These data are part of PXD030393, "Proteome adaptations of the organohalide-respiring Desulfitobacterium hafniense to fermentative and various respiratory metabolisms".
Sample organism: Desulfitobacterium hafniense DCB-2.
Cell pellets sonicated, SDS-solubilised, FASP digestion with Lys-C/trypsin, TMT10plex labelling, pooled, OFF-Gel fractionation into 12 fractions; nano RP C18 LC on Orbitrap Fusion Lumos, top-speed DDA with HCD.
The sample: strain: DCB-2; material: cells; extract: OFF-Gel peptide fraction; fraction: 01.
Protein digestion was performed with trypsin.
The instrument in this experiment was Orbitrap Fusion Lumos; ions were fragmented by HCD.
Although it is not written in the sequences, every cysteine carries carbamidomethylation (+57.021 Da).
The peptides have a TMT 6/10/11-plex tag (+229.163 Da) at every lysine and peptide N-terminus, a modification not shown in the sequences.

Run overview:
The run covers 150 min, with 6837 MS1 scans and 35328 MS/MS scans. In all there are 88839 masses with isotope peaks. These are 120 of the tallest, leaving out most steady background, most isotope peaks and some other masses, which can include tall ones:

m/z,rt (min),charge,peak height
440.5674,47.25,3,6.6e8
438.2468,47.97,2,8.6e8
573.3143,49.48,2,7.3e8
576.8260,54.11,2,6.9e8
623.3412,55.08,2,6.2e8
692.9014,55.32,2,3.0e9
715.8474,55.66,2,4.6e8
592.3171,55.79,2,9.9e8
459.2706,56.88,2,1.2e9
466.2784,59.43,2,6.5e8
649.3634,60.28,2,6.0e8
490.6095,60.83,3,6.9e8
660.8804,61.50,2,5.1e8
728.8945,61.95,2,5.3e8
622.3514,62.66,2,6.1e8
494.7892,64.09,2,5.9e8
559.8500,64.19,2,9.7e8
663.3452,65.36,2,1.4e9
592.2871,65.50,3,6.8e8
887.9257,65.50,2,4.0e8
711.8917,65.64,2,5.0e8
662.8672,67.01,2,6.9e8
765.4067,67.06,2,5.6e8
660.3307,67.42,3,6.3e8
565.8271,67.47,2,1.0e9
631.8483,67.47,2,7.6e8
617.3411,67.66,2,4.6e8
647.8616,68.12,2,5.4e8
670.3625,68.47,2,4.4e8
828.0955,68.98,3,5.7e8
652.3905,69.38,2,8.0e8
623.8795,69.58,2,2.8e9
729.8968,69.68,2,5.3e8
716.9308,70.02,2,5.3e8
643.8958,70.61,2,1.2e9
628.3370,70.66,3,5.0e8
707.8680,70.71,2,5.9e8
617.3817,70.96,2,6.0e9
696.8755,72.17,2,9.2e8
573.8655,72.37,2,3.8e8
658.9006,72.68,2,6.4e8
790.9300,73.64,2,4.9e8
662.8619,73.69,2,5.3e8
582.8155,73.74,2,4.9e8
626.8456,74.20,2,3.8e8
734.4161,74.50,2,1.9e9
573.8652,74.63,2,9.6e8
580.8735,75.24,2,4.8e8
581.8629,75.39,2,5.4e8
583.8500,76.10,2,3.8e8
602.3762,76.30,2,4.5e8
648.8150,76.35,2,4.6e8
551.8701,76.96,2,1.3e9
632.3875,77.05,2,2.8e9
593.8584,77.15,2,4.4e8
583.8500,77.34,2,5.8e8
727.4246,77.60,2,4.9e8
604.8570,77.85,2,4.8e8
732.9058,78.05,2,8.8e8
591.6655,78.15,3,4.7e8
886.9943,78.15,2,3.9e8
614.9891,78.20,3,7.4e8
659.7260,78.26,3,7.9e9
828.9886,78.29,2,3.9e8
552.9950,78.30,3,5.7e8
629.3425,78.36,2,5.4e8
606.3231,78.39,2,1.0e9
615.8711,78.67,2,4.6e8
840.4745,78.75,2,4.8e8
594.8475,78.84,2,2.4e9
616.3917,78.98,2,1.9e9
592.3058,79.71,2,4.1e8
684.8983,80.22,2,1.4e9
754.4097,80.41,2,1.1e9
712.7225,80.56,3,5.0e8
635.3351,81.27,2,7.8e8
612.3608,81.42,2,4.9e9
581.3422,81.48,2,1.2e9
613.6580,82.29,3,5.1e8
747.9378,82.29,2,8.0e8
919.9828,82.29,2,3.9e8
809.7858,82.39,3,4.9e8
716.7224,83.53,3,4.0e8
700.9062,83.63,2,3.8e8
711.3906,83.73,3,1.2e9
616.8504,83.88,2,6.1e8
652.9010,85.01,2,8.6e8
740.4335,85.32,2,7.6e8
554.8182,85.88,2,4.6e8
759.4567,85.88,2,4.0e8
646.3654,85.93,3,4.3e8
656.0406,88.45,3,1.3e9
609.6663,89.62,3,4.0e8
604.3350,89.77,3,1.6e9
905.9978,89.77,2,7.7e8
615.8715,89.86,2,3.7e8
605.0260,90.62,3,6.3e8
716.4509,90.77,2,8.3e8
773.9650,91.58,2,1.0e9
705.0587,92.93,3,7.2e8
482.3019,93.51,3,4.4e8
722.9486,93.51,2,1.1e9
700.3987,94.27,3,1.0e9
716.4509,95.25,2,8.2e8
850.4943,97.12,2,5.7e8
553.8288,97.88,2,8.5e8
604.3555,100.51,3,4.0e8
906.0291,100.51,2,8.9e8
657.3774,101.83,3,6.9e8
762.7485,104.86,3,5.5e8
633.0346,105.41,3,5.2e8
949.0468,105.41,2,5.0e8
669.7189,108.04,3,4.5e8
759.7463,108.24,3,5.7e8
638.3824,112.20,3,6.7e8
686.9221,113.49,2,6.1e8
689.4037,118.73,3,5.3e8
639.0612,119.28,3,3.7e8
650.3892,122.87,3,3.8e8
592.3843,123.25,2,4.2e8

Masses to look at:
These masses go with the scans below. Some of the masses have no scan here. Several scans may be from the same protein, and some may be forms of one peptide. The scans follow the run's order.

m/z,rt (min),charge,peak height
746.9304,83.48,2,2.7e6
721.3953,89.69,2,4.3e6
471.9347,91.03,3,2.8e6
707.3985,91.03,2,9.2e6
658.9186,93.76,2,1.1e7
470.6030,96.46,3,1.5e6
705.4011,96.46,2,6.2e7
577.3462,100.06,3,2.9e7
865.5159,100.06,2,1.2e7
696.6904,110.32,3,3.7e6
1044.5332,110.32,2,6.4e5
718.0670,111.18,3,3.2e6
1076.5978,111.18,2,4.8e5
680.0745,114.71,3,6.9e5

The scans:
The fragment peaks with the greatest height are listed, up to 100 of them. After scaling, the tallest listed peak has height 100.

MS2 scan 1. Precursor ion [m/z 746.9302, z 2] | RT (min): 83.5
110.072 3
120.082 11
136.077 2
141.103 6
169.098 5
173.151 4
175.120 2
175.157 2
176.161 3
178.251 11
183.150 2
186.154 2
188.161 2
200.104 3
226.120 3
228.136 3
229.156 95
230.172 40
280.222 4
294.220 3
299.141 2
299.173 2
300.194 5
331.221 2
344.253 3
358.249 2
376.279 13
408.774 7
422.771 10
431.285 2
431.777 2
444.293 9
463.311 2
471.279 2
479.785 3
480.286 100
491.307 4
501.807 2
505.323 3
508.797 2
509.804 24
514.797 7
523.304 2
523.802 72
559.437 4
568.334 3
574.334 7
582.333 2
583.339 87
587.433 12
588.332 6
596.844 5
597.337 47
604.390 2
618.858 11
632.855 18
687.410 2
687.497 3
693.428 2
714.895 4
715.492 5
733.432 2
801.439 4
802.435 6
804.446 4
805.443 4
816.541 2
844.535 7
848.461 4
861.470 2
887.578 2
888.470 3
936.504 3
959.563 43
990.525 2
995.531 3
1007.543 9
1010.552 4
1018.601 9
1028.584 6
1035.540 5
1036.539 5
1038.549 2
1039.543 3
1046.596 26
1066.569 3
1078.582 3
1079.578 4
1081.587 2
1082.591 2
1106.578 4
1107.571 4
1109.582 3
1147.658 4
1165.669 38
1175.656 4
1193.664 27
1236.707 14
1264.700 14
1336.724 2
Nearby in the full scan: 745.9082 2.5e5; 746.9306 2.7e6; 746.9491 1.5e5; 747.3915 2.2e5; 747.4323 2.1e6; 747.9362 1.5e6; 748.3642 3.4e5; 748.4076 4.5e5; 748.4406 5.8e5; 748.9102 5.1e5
Shortlist: {"KQEDSFAPL": 0.99}
Source protein: Chaperone protein HtpG (htpG, Q24VT7)
Interpreted peaks:
120.082 → imm(F)
141.103 → int(AP-CO)
169.098 → int(AP)
229.156 → y2
230.172 → intact tag
300.194 → y3
471.279 → b4-H2O^2+
480.286 → b4^2+
514.797 → b5-H2O^2+
523.802 → b5^2+
559.437 → a1
587.433 → b1
588.332 → b6-H2O^2+
597.337 → b6^2+
632.855 → b7^2+
687.497 → a2
715.492 → b2
816.541 → a3
844.535 → b3
959.563 → b4
1018.601 → a5
1028.584 → b5-H2O
1046.596 → b5
1165.669 → a6
1175.656 → b6-H2O
1193.664 → b6
1236.707 → a7
1264.700 → b7

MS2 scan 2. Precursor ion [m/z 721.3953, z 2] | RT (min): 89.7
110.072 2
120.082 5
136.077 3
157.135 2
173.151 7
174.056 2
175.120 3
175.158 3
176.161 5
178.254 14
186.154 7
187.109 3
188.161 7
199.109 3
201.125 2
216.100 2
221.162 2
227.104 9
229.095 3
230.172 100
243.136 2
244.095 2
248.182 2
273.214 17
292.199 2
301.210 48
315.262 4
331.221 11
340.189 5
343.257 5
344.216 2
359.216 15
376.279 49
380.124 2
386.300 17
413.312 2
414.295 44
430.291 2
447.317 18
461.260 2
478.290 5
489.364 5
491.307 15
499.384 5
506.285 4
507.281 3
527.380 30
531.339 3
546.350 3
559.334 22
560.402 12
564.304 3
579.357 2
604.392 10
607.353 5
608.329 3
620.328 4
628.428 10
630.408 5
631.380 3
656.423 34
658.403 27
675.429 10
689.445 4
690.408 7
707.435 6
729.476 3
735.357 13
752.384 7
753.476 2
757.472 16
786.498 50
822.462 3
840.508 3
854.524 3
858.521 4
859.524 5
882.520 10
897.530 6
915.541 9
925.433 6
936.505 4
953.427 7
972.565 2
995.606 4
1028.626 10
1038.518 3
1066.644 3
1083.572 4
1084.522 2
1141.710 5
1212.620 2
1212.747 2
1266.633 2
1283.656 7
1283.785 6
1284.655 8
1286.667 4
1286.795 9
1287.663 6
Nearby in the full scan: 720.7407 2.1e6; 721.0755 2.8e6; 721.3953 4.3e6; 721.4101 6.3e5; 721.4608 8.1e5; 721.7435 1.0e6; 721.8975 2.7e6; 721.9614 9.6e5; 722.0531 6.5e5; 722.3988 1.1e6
Shortlist: {"EFNDW(diox)LK": 0.90}
Source protein: Chaperone protein HtpG (htpG, Q24VT7)
Interpreted peaks:
120.082 → imm(F)
230.172 → intact tag
331.221 → a1
359.216 → b1
376.279 → y1
478.290 → a2
489.364 → y2
506.285 → b2
620.328 → b3
690.408 → y3-NH3
707.435 → y3
735.357 → b4
822.462 → y4
925.433 → a5
936.505 → y5
953.427 → b5
1083.572 → y6

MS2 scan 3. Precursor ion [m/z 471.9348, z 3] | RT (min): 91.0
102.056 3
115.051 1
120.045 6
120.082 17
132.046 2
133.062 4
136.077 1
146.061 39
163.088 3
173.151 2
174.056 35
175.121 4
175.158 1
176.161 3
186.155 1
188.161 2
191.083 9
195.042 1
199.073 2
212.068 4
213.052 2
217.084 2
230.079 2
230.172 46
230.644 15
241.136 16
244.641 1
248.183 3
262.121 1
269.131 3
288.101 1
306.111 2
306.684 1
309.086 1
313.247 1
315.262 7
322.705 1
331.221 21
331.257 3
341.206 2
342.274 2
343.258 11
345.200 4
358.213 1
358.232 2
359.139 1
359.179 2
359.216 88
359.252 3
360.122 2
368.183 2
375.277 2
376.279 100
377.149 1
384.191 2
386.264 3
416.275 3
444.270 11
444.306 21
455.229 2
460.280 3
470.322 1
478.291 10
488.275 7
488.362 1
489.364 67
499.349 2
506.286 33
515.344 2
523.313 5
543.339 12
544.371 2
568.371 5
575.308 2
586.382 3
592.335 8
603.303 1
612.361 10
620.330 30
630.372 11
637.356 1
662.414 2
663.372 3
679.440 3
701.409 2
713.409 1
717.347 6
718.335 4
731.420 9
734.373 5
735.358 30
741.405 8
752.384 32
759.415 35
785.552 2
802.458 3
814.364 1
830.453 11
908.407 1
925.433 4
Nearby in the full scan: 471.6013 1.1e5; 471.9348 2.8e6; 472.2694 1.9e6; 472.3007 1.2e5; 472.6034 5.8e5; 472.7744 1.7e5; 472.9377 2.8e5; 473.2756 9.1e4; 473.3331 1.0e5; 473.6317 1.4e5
Relative to scan 2, this peptide measures about 27.99 Da lighter. Shared peaks include scan 2's b1, b2, b3, b4, y1 and y2. Shifted by that mass: scan 2's b5 to 925.433, y3 to 679.440.
Shortlist: {"EFNDW(kyn)LK": 0.90}
Source protein: Chaperone protein HtpG (htpG, Q24VT7)
Interpreted peaks:
102.056 → imm(E)
120.082 → imm(F)
230.079 → int(ND)
230.172 → intact tag
262.121 → int(FN)
306.111 → int(DW(kyn))
331.221 → a1
359.216 → b1
359.252 → y1-NH3
376.279 → y1
377.149 → int(FND)
478.291 → a2
488.275 → b2-H2O
489.364 → y2
506.286 → b2
592.335 → a3
603.303 → b3-NH3
620.330 → b3
662.414 → y3-NH3
679.440 → y3
717.347 → b4-H2O
718.335 → b4-NH3
735.358 → b4
908.407 → b5-NH3
925.433 → b5

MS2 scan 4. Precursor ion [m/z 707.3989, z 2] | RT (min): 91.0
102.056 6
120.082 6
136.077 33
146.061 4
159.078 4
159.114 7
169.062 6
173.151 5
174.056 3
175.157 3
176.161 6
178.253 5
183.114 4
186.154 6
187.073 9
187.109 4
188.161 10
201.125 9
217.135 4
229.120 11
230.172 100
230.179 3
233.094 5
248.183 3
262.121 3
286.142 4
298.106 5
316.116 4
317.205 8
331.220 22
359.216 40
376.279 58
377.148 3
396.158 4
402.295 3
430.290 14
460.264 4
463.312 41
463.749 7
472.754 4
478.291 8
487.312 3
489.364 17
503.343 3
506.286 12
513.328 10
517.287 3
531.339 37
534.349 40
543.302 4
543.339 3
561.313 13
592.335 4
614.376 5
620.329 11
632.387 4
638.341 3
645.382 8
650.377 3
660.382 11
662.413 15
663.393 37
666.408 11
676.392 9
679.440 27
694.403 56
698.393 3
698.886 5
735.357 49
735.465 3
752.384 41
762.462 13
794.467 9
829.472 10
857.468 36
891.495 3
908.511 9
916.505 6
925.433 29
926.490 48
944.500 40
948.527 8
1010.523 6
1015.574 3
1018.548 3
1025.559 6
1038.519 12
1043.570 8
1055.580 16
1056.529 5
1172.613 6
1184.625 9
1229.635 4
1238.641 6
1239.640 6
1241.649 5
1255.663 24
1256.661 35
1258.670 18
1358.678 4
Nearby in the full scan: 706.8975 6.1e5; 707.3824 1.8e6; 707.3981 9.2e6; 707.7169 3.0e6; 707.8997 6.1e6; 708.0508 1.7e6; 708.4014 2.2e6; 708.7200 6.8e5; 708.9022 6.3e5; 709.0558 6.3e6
The same neutral mass as scan 3, at another charge and at about the same time. Shared peaks include scan 3's b1, b2, b3, b4, b5, y1, y2 and y3.
Shortlist: {"EFNDW(kyn)LK": 0.90}
Source protein: Chaperone protein HtpG (htpG, Q24VT7)
Interpreted peaks:
102.056 → imm(E)
120.082 → imm(F)
230.172 → intact tag
331.220 → a1
359.216 → b1
376.279 → y1
377.148 → int(FND)
478.291 → a2
489.364 → y2
506.286 → b2
592.335 → a3
620.329 → b3
662.413 → y3-NH3
679.440 → y3
698.393 → precursor-H2O^2+
698.886 → precursor-NH3^2+
735.357 → b4
794.467 → y4
908.511 → y5
925.433 → b5
1010.523 → a6
1038.519 → b6
1055.580 → y6

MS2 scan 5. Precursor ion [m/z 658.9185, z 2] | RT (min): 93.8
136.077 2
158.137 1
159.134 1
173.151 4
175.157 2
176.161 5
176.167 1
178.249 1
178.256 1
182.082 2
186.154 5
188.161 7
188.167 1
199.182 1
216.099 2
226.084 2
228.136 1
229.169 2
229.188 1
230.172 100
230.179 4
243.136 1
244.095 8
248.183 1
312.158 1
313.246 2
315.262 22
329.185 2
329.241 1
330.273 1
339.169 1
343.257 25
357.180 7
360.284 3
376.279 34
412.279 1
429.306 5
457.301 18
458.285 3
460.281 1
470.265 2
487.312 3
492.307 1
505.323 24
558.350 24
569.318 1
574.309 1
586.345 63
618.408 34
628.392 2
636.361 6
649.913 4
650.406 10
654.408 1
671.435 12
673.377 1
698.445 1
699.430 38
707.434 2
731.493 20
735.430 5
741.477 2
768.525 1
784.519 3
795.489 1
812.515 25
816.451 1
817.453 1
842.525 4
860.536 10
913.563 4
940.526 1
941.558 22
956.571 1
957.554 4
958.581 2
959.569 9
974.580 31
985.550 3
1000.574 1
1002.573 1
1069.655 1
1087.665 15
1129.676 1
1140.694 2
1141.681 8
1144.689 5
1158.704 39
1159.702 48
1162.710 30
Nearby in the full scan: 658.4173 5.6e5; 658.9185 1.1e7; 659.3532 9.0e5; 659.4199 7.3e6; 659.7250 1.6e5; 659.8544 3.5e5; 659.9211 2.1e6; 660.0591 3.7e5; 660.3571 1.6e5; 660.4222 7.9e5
Shortlist: {"LNEILEK": 0.99}
Source protein: Chaperone protein HtpG (htpG, Q24VT7)
Interpreted peaks:
216.099 → int(NE-CO)
226.084 → int(NE-H2O)
230.172 → intact tag
243.136 → int(EI)
244.095 → int(NE)
315.262 → a1
339.169 → int(NEI-H2O)
343.257 → b1
357.180 → int(NEI)
376.279 → y1
429.306 → a2
457.301 → b2
470.265 → int(NEIL)
487.312 → y2-H2O
505.323 → y2
558.350 → a3
569.318 → b3-NH3
586.345 → b3
618.408 → y3
649.913 → precursor-H2O^2+
650.406 → precursor-NH3^2+
671.435 → a4
699.430 → b4
731.493 → y4
784.519 → a5
795.489 → b5-NH3
812.515 → b5
842.525 → y5-H2O
860.536 → y5
913.563 → a6
941.558 → b6
956.571 → y6-H2O
957.554 → y6-NH3
974.580 → y6

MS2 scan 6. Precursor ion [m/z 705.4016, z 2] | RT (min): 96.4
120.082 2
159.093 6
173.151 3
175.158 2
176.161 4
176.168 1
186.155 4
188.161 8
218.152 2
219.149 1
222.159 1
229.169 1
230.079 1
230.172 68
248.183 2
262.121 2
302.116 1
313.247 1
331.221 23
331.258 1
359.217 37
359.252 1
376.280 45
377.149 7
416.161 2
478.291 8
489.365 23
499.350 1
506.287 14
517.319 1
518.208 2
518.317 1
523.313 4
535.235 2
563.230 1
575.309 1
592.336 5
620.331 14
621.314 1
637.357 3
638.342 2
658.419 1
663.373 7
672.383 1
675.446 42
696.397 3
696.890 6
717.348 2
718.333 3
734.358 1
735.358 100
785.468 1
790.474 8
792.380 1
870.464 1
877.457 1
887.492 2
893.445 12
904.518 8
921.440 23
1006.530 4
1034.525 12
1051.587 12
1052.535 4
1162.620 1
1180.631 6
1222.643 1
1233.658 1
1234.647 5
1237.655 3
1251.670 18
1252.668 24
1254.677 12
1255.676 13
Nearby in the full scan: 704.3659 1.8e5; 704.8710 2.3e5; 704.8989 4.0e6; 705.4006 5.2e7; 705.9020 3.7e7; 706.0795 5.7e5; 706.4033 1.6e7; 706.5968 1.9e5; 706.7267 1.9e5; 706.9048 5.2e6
Relative to scan 3, the neutral mass is about 3.99 Da lighter. The peaks in common include scan 3's b1, b2, b3, b4, y1 and y2. Shifted by that mass: that scan's b5 to 921.440, y3 to 675.446.
Shortlist: {"EFNDWLK": 0.99}
Source protein: Chaperone protein HtpG (htpG, Q24VT7)
Interpreted peaks:
120.082 → imm(F)
159.093 → imm(W)
230.079 → int(ND)
230.172 → intact tag
262.121 → int(FN)
302.116 → int(DW)
331.221 → a1
359.217 → b1
359.252 → y1-NH3
376.280 → y1
377.149 → int(FND)
416.161 → int(NDW)
478.291 → a2
489.365 → y2
506.287 → b2
563.230 → int(FNDW)
592.336 → a3
620.331 → b3
658.419 → y3-NH3
675.446 → y3
696.397 → precursor-H2O^2+
696.890 → precursor-NH3^2+
717.348 → b4-H2O
718.333 → b4-NH3
735.358 → b4
790.474 → y4
887.492 → y5-NH3
893.445 → a5
904.518 → y5
921.440 → b5
1006.530 → a6
1034.525 → b6
1051.587 → y6

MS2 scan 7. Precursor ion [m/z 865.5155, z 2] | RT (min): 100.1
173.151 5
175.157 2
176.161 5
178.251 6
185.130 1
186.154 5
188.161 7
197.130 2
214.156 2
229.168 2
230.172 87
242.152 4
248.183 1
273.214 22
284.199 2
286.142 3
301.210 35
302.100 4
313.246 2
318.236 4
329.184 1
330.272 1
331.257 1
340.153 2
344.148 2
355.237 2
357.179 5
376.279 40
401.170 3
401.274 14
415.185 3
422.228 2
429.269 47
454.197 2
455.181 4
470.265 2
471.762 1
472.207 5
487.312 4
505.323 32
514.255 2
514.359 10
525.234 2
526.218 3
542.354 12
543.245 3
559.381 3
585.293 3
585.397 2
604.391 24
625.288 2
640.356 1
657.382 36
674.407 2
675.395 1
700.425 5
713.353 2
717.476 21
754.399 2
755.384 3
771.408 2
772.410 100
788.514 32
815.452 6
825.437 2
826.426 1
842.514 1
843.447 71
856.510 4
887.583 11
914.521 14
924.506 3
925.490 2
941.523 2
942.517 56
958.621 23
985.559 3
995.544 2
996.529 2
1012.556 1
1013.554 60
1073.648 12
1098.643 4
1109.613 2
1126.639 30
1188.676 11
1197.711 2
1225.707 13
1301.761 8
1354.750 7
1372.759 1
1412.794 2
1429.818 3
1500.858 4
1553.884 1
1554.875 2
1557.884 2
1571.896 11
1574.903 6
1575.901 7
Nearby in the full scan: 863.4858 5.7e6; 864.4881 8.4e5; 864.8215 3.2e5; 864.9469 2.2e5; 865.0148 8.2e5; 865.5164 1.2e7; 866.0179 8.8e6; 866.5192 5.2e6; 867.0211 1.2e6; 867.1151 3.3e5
Shortlist: {"AQLDDAVALVEK": 0.99}
Source protein: Phage shock protein A, PspA (Dhaf_3317, B8G2I5)
Interpreted peaks:
185.130 → int(AL)
214.156 → int(QL-CO)
230.172 → intact tag
242.152 → int(QL)
273.214 → a1
284.199 → int(VAL)
286.142 → int(DAV)
301.210 → b1
302.100 → int(DDA)
344.148 → int(LDD)
355.237 → int(AVAL)
357.179 → int(QLD)
376.279 → y1
401.170 → int(DDAV)
401.274 → a2
415.185 → int(LDDA)
429.269 → b2
472.207 → int(QLDD)
487.312 → y2-H2O
505.323 → y2
514.359 → a3
542.354 → b3
604.391 → y3
640.356 → b4-NH3
657.382 → b4
717.476 → y4
754.399 → b5-H2O
755.384 → b5-NH3
772.410 → b5
788.514 → y5
815.452 → a6
825.437 → b6-H2O
826.426 → b6-NH3
843.447 → b6
856.510 → precursor-H2O^2+
887.583 → y6
914.521 → a7
924.506 → b7-H2O
925.490 → b7-NH3
942.517 → b7
958.621 → y7
985.559 → a8
995.544 → b8-H2O
996.529 → b8-NH3
1013.554 → b8
1073.648 → y8
1098.643 → a9
1109.613 → b9-NH3
1126.639 → b9
1188.676 → y9
1197.711 → a10
1225.707 → b10
1301.761 → y10
1354.750 → b11
1412.794 → y11-NH3
1429.818 → y11

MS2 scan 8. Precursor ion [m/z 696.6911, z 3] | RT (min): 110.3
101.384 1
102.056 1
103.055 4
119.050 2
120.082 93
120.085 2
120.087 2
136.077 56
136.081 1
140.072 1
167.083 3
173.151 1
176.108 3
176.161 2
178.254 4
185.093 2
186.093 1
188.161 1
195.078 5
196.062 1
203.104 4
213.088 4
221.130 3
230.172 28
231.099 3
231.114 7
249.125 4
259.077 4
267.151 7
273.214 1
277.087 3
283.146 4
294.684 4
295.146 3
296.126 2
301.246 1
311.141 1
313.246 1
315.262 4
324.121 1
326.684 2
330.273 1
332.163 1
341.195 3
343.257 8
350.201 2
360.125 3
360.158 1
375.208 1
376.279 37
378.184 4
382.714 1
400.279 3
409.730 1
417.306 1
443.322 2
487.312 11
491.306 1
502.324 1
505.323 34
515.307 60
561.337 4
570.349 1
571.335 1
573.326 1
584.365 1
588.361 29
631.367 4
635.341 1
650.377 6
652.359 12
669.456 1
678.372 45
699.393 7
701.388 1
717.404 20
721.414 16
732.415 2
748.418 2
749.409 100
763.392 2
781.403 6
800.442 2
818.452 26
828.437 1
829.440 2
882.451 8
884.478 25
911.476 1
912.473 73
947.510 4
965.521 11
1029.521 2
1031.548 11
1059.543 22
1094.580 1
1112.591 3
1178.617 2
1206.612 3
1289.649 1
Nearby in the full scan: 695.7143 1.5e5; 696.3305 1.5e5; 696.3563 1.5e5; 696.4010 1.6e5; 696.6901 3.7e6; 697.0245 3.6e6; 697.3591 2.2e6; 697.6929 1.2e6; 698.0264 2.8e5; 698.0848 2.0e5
Shortlist: {"IGDYAYFFTEM(ox)EK": 0.99}
Source protein: Peptidase M42 family protein (Dhaf_2767, B8FX72)
Interpreted peaks:
102.056 → imm(E)
120.082 → imm(F)
136.077 → imm(Y)
203.104 → int(TE-CO)
213.088 → int(TE-H2O)
221.130 → int(FT-CO)
230.172 → intact tag
231.099 → int(TE)
231.114 → int(FT-H2O)
249.125 → int(FT)
259.077 → int(EM(ox)-H2O)
267.151 → int(FF-CO)
277.087 → int(EM(ox))
283.146 → int(YF-CO)
294.684 → y3-CH4SO^2+
295.146 → int(FF)
311.141 → int(YF)
315.262 → a1
326.684 → y3^2+
343.257 → b1
376.279 → y1
400.279 → b2
487.312 → a3
505.323 → y2
515.307 → b3
588.361 → y3-CH4SO
650.377 → a4
652.359 → y3
678.372 → b4
717.404 → y4-CH4SO
721.414 → a5
749.409 → b5
763.392 → y4-H2O
781.403 → y4
818.452 → y5-CH4SO
882.451 → y5
884.478 → a6
912.473 → b6
965.521 → y6-CH4SO
1029.521 → y6
1031.548 → a7
1059.543 → b7
1112.591 → y7-CH4SO
1178.617 → a8
1206.612 → b8
1289.649 → b9-H2O

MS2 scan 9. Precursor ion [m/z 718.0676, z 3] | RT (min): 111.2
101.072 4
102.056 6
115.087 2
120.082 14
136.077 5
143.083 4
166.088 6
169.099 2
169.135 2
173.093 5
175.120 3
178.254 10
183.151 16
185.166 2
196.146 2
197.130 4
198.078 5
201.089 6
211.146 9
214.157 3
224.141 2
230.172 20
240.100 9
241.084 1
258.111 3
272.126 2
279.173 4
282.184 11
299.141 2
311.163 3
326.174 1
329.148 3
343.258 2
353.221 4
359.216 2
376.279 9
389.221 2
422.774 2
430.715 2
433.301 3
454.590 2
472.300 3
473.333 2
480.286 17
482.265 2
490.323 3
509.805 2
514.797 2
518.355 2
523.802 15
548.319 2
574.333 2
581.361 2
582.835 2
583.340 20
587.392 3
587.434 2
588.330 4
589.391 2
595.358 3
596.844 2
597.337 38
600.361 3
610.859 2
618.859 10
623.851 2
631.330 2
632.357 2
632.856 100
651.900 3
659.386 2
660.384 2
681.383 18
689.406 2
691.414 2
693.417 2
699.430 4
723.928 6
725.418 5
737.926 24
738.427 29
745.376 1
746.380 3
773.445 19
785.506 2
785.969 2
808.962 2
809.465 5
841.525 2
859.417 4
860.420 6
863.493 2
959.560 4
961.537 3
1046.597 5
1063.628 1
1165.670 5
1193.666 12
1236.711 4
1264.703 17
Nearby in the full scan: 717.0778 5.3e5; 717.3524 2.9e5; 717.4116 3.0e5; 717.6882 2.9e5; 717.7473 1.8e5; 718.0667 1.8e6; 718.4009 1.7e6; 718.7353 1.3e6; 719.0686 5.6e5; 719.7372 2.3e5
Compared with scan 1, this peptide measures about 659.34 Da heavier. The peaks in common include scan 1's b4, b4^2+, b5, b5^2+, b6, b6^2+, b7 and b7^2+.
Shortlist: {"KQEDSFAPLAAEQLF": 0.99}
Source protein: Chaperone protein HtpG (htpG, Q24VT7)
Interpreted peaks:
101.072 → imm(Q)
102.056 → imm(E)
115.087 → int(AA-CO)
120.082 → imm(F)
143.083 → int(AA)
166.088 → y1
169.099 → int(AP)
173.093 → int(AE-CO)
183.151 → int(PL-CO)
201.089 → int(AE)
211.146 → int(PL)
230.172 → intact tag
240.100 → int(QE-H2O)
258.111 → int(QE)
272.126 → int(AAE)
279.173 → y2
282.184 → int(APL)
329.148 → int(AEQ)
353.221 → int(APLA)
389.221 → y3-H2O
422.774 → b3^2+
480.286 → b4^2+
482.265 → int(PLAAE)
514.797 → b5-H2O^2+
523.802 → b5^2+
587.434 → b1
588.330 → b6-H2O^2+
597.337 → b6^2+
623.851 → b7-H2O^2+
632.856 → b7^2+
681.383 → b8^2+
737.926 → b9^2+
738.427 → b9^2+ isotope
773.445 → b10^2+
808.962 → b11^2+
959.560 → b4
1046.597 → b5
1165.670 → a6
1193.666 → b6
1236.711 → a7
1264.703 → b7

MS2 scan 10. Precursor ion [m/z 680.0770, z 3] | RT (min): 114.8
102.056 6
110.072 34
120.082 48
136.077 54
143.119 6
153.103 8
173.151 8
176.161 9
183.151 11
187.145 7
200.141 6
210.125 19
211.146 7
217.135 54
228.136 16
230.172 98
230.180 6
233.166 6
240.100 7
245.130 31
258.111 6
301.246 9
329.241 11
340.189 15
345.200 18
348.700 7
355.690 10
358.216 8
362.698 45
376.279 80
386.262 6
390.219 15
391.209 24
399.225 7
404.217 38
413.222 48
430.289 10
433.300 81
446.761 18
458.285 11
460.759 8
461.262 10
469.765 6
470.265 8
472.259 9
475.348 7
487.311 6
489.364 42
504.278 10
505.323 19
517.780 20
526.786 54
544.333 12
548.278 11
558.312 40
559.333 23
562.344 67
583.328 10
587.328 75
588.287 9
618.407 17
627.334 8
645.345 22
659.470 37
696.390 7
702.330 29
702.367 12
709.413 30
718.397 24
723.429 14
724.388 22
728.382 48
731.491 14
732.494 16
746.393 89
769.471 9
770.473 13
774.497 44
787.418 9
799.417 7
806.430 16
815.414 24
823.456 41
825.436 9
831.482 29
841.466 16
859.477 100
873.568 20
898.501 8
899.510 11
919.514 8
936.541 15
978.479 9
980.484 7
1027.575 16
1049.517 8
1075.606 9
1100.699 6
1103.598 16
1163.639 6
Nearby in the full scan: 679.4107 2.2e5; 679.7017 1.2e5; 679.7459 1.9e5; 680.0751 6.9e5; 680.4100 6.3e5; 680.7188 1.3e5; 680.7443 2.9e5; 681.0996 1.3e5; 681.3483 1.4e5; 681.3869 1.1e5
Shortlist: {"DIEHTLNLVDGILK": 0.99}
Source protein: Peptidase M42 family protein (Dhaf_2767, B8FX72)
Interpreted peaks:
102.056 → imm(E)
110.072 → imm(H)
230.172 → intact tag
345.200 → b1
362.698 → b4^2+
376.279 → y1
399.225 → int(DGIL)
404.217 → b5-H2O^2+
413.222 → b5^2+
430.289 → a2
458.285 → b2
460.759 → b6-H2O^2+
469.765 → b6^2+
489.364 → y2
517.780 → b7-H2O^2+
526.786 → b7^2+
559.333 → a3
583.328 → b8^2+
587.328 → b3
659.470 → y4
696.390 → a4
724.388 → b4
774.497 → y5
823.456 → b13-NH3^2+
825.436 → b5
873.568 → y6
1100.699 → y8

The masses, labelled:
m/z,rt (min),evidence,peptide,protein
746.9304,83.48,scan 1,KQEDSFAPL,htpG
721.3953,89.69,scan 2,EFNDW(diox)LK,htpG
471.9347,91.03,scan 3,EFNDW(kyn)LK,htpG
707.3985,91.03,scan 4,EFNDW(kyn)LK,htpG
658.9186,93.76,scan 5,LNEILEK,htpG
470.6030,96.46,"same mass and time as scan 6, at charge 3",EFNDWLK,htpG
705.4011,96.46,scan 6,EFNDWLK,htpG
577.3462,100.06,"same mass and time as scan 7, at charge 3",AQLDDAVALVEK,"Phage shock protein A, PspA (B8G2I5)"
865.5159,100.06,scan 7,AQLDDAVALVEK,"Phage shock protein A, PspA (B8G2I5)"
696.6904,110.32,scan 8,IGDYAYFFTEM(ox)EK,Peptidase M42 family protein (B8FX72)
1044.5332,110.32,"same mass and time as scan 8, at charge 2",IGDYAYFFTEM(ox)EK,Peptidase M42 family protein (B8FX72)
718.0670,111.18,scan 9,KQEDSFAPLAAEQLF,htpG
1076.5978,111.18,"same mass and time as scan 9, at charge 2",KQEDSFAPLAAEQLF,htpG
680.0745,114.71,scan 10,DIEHTLNLVDGILK,Peptidase M42 family protein (B8FX72)

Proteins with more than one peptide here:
- Scans 1, 2, 3, 4, 5, 6 and 9: 4 peptides of Chaperone protein HtpG (htpG, Q24VT7). These scans cover residues 497-503, 571-585 and 605-611 of its 614 residues.
- Scans 8 and 10: 2 peptides of Peptidase M42 family protein (Dhaf_2767, B8FX72). These scans cover residues 144-156 and 317-330 of its 339 residues.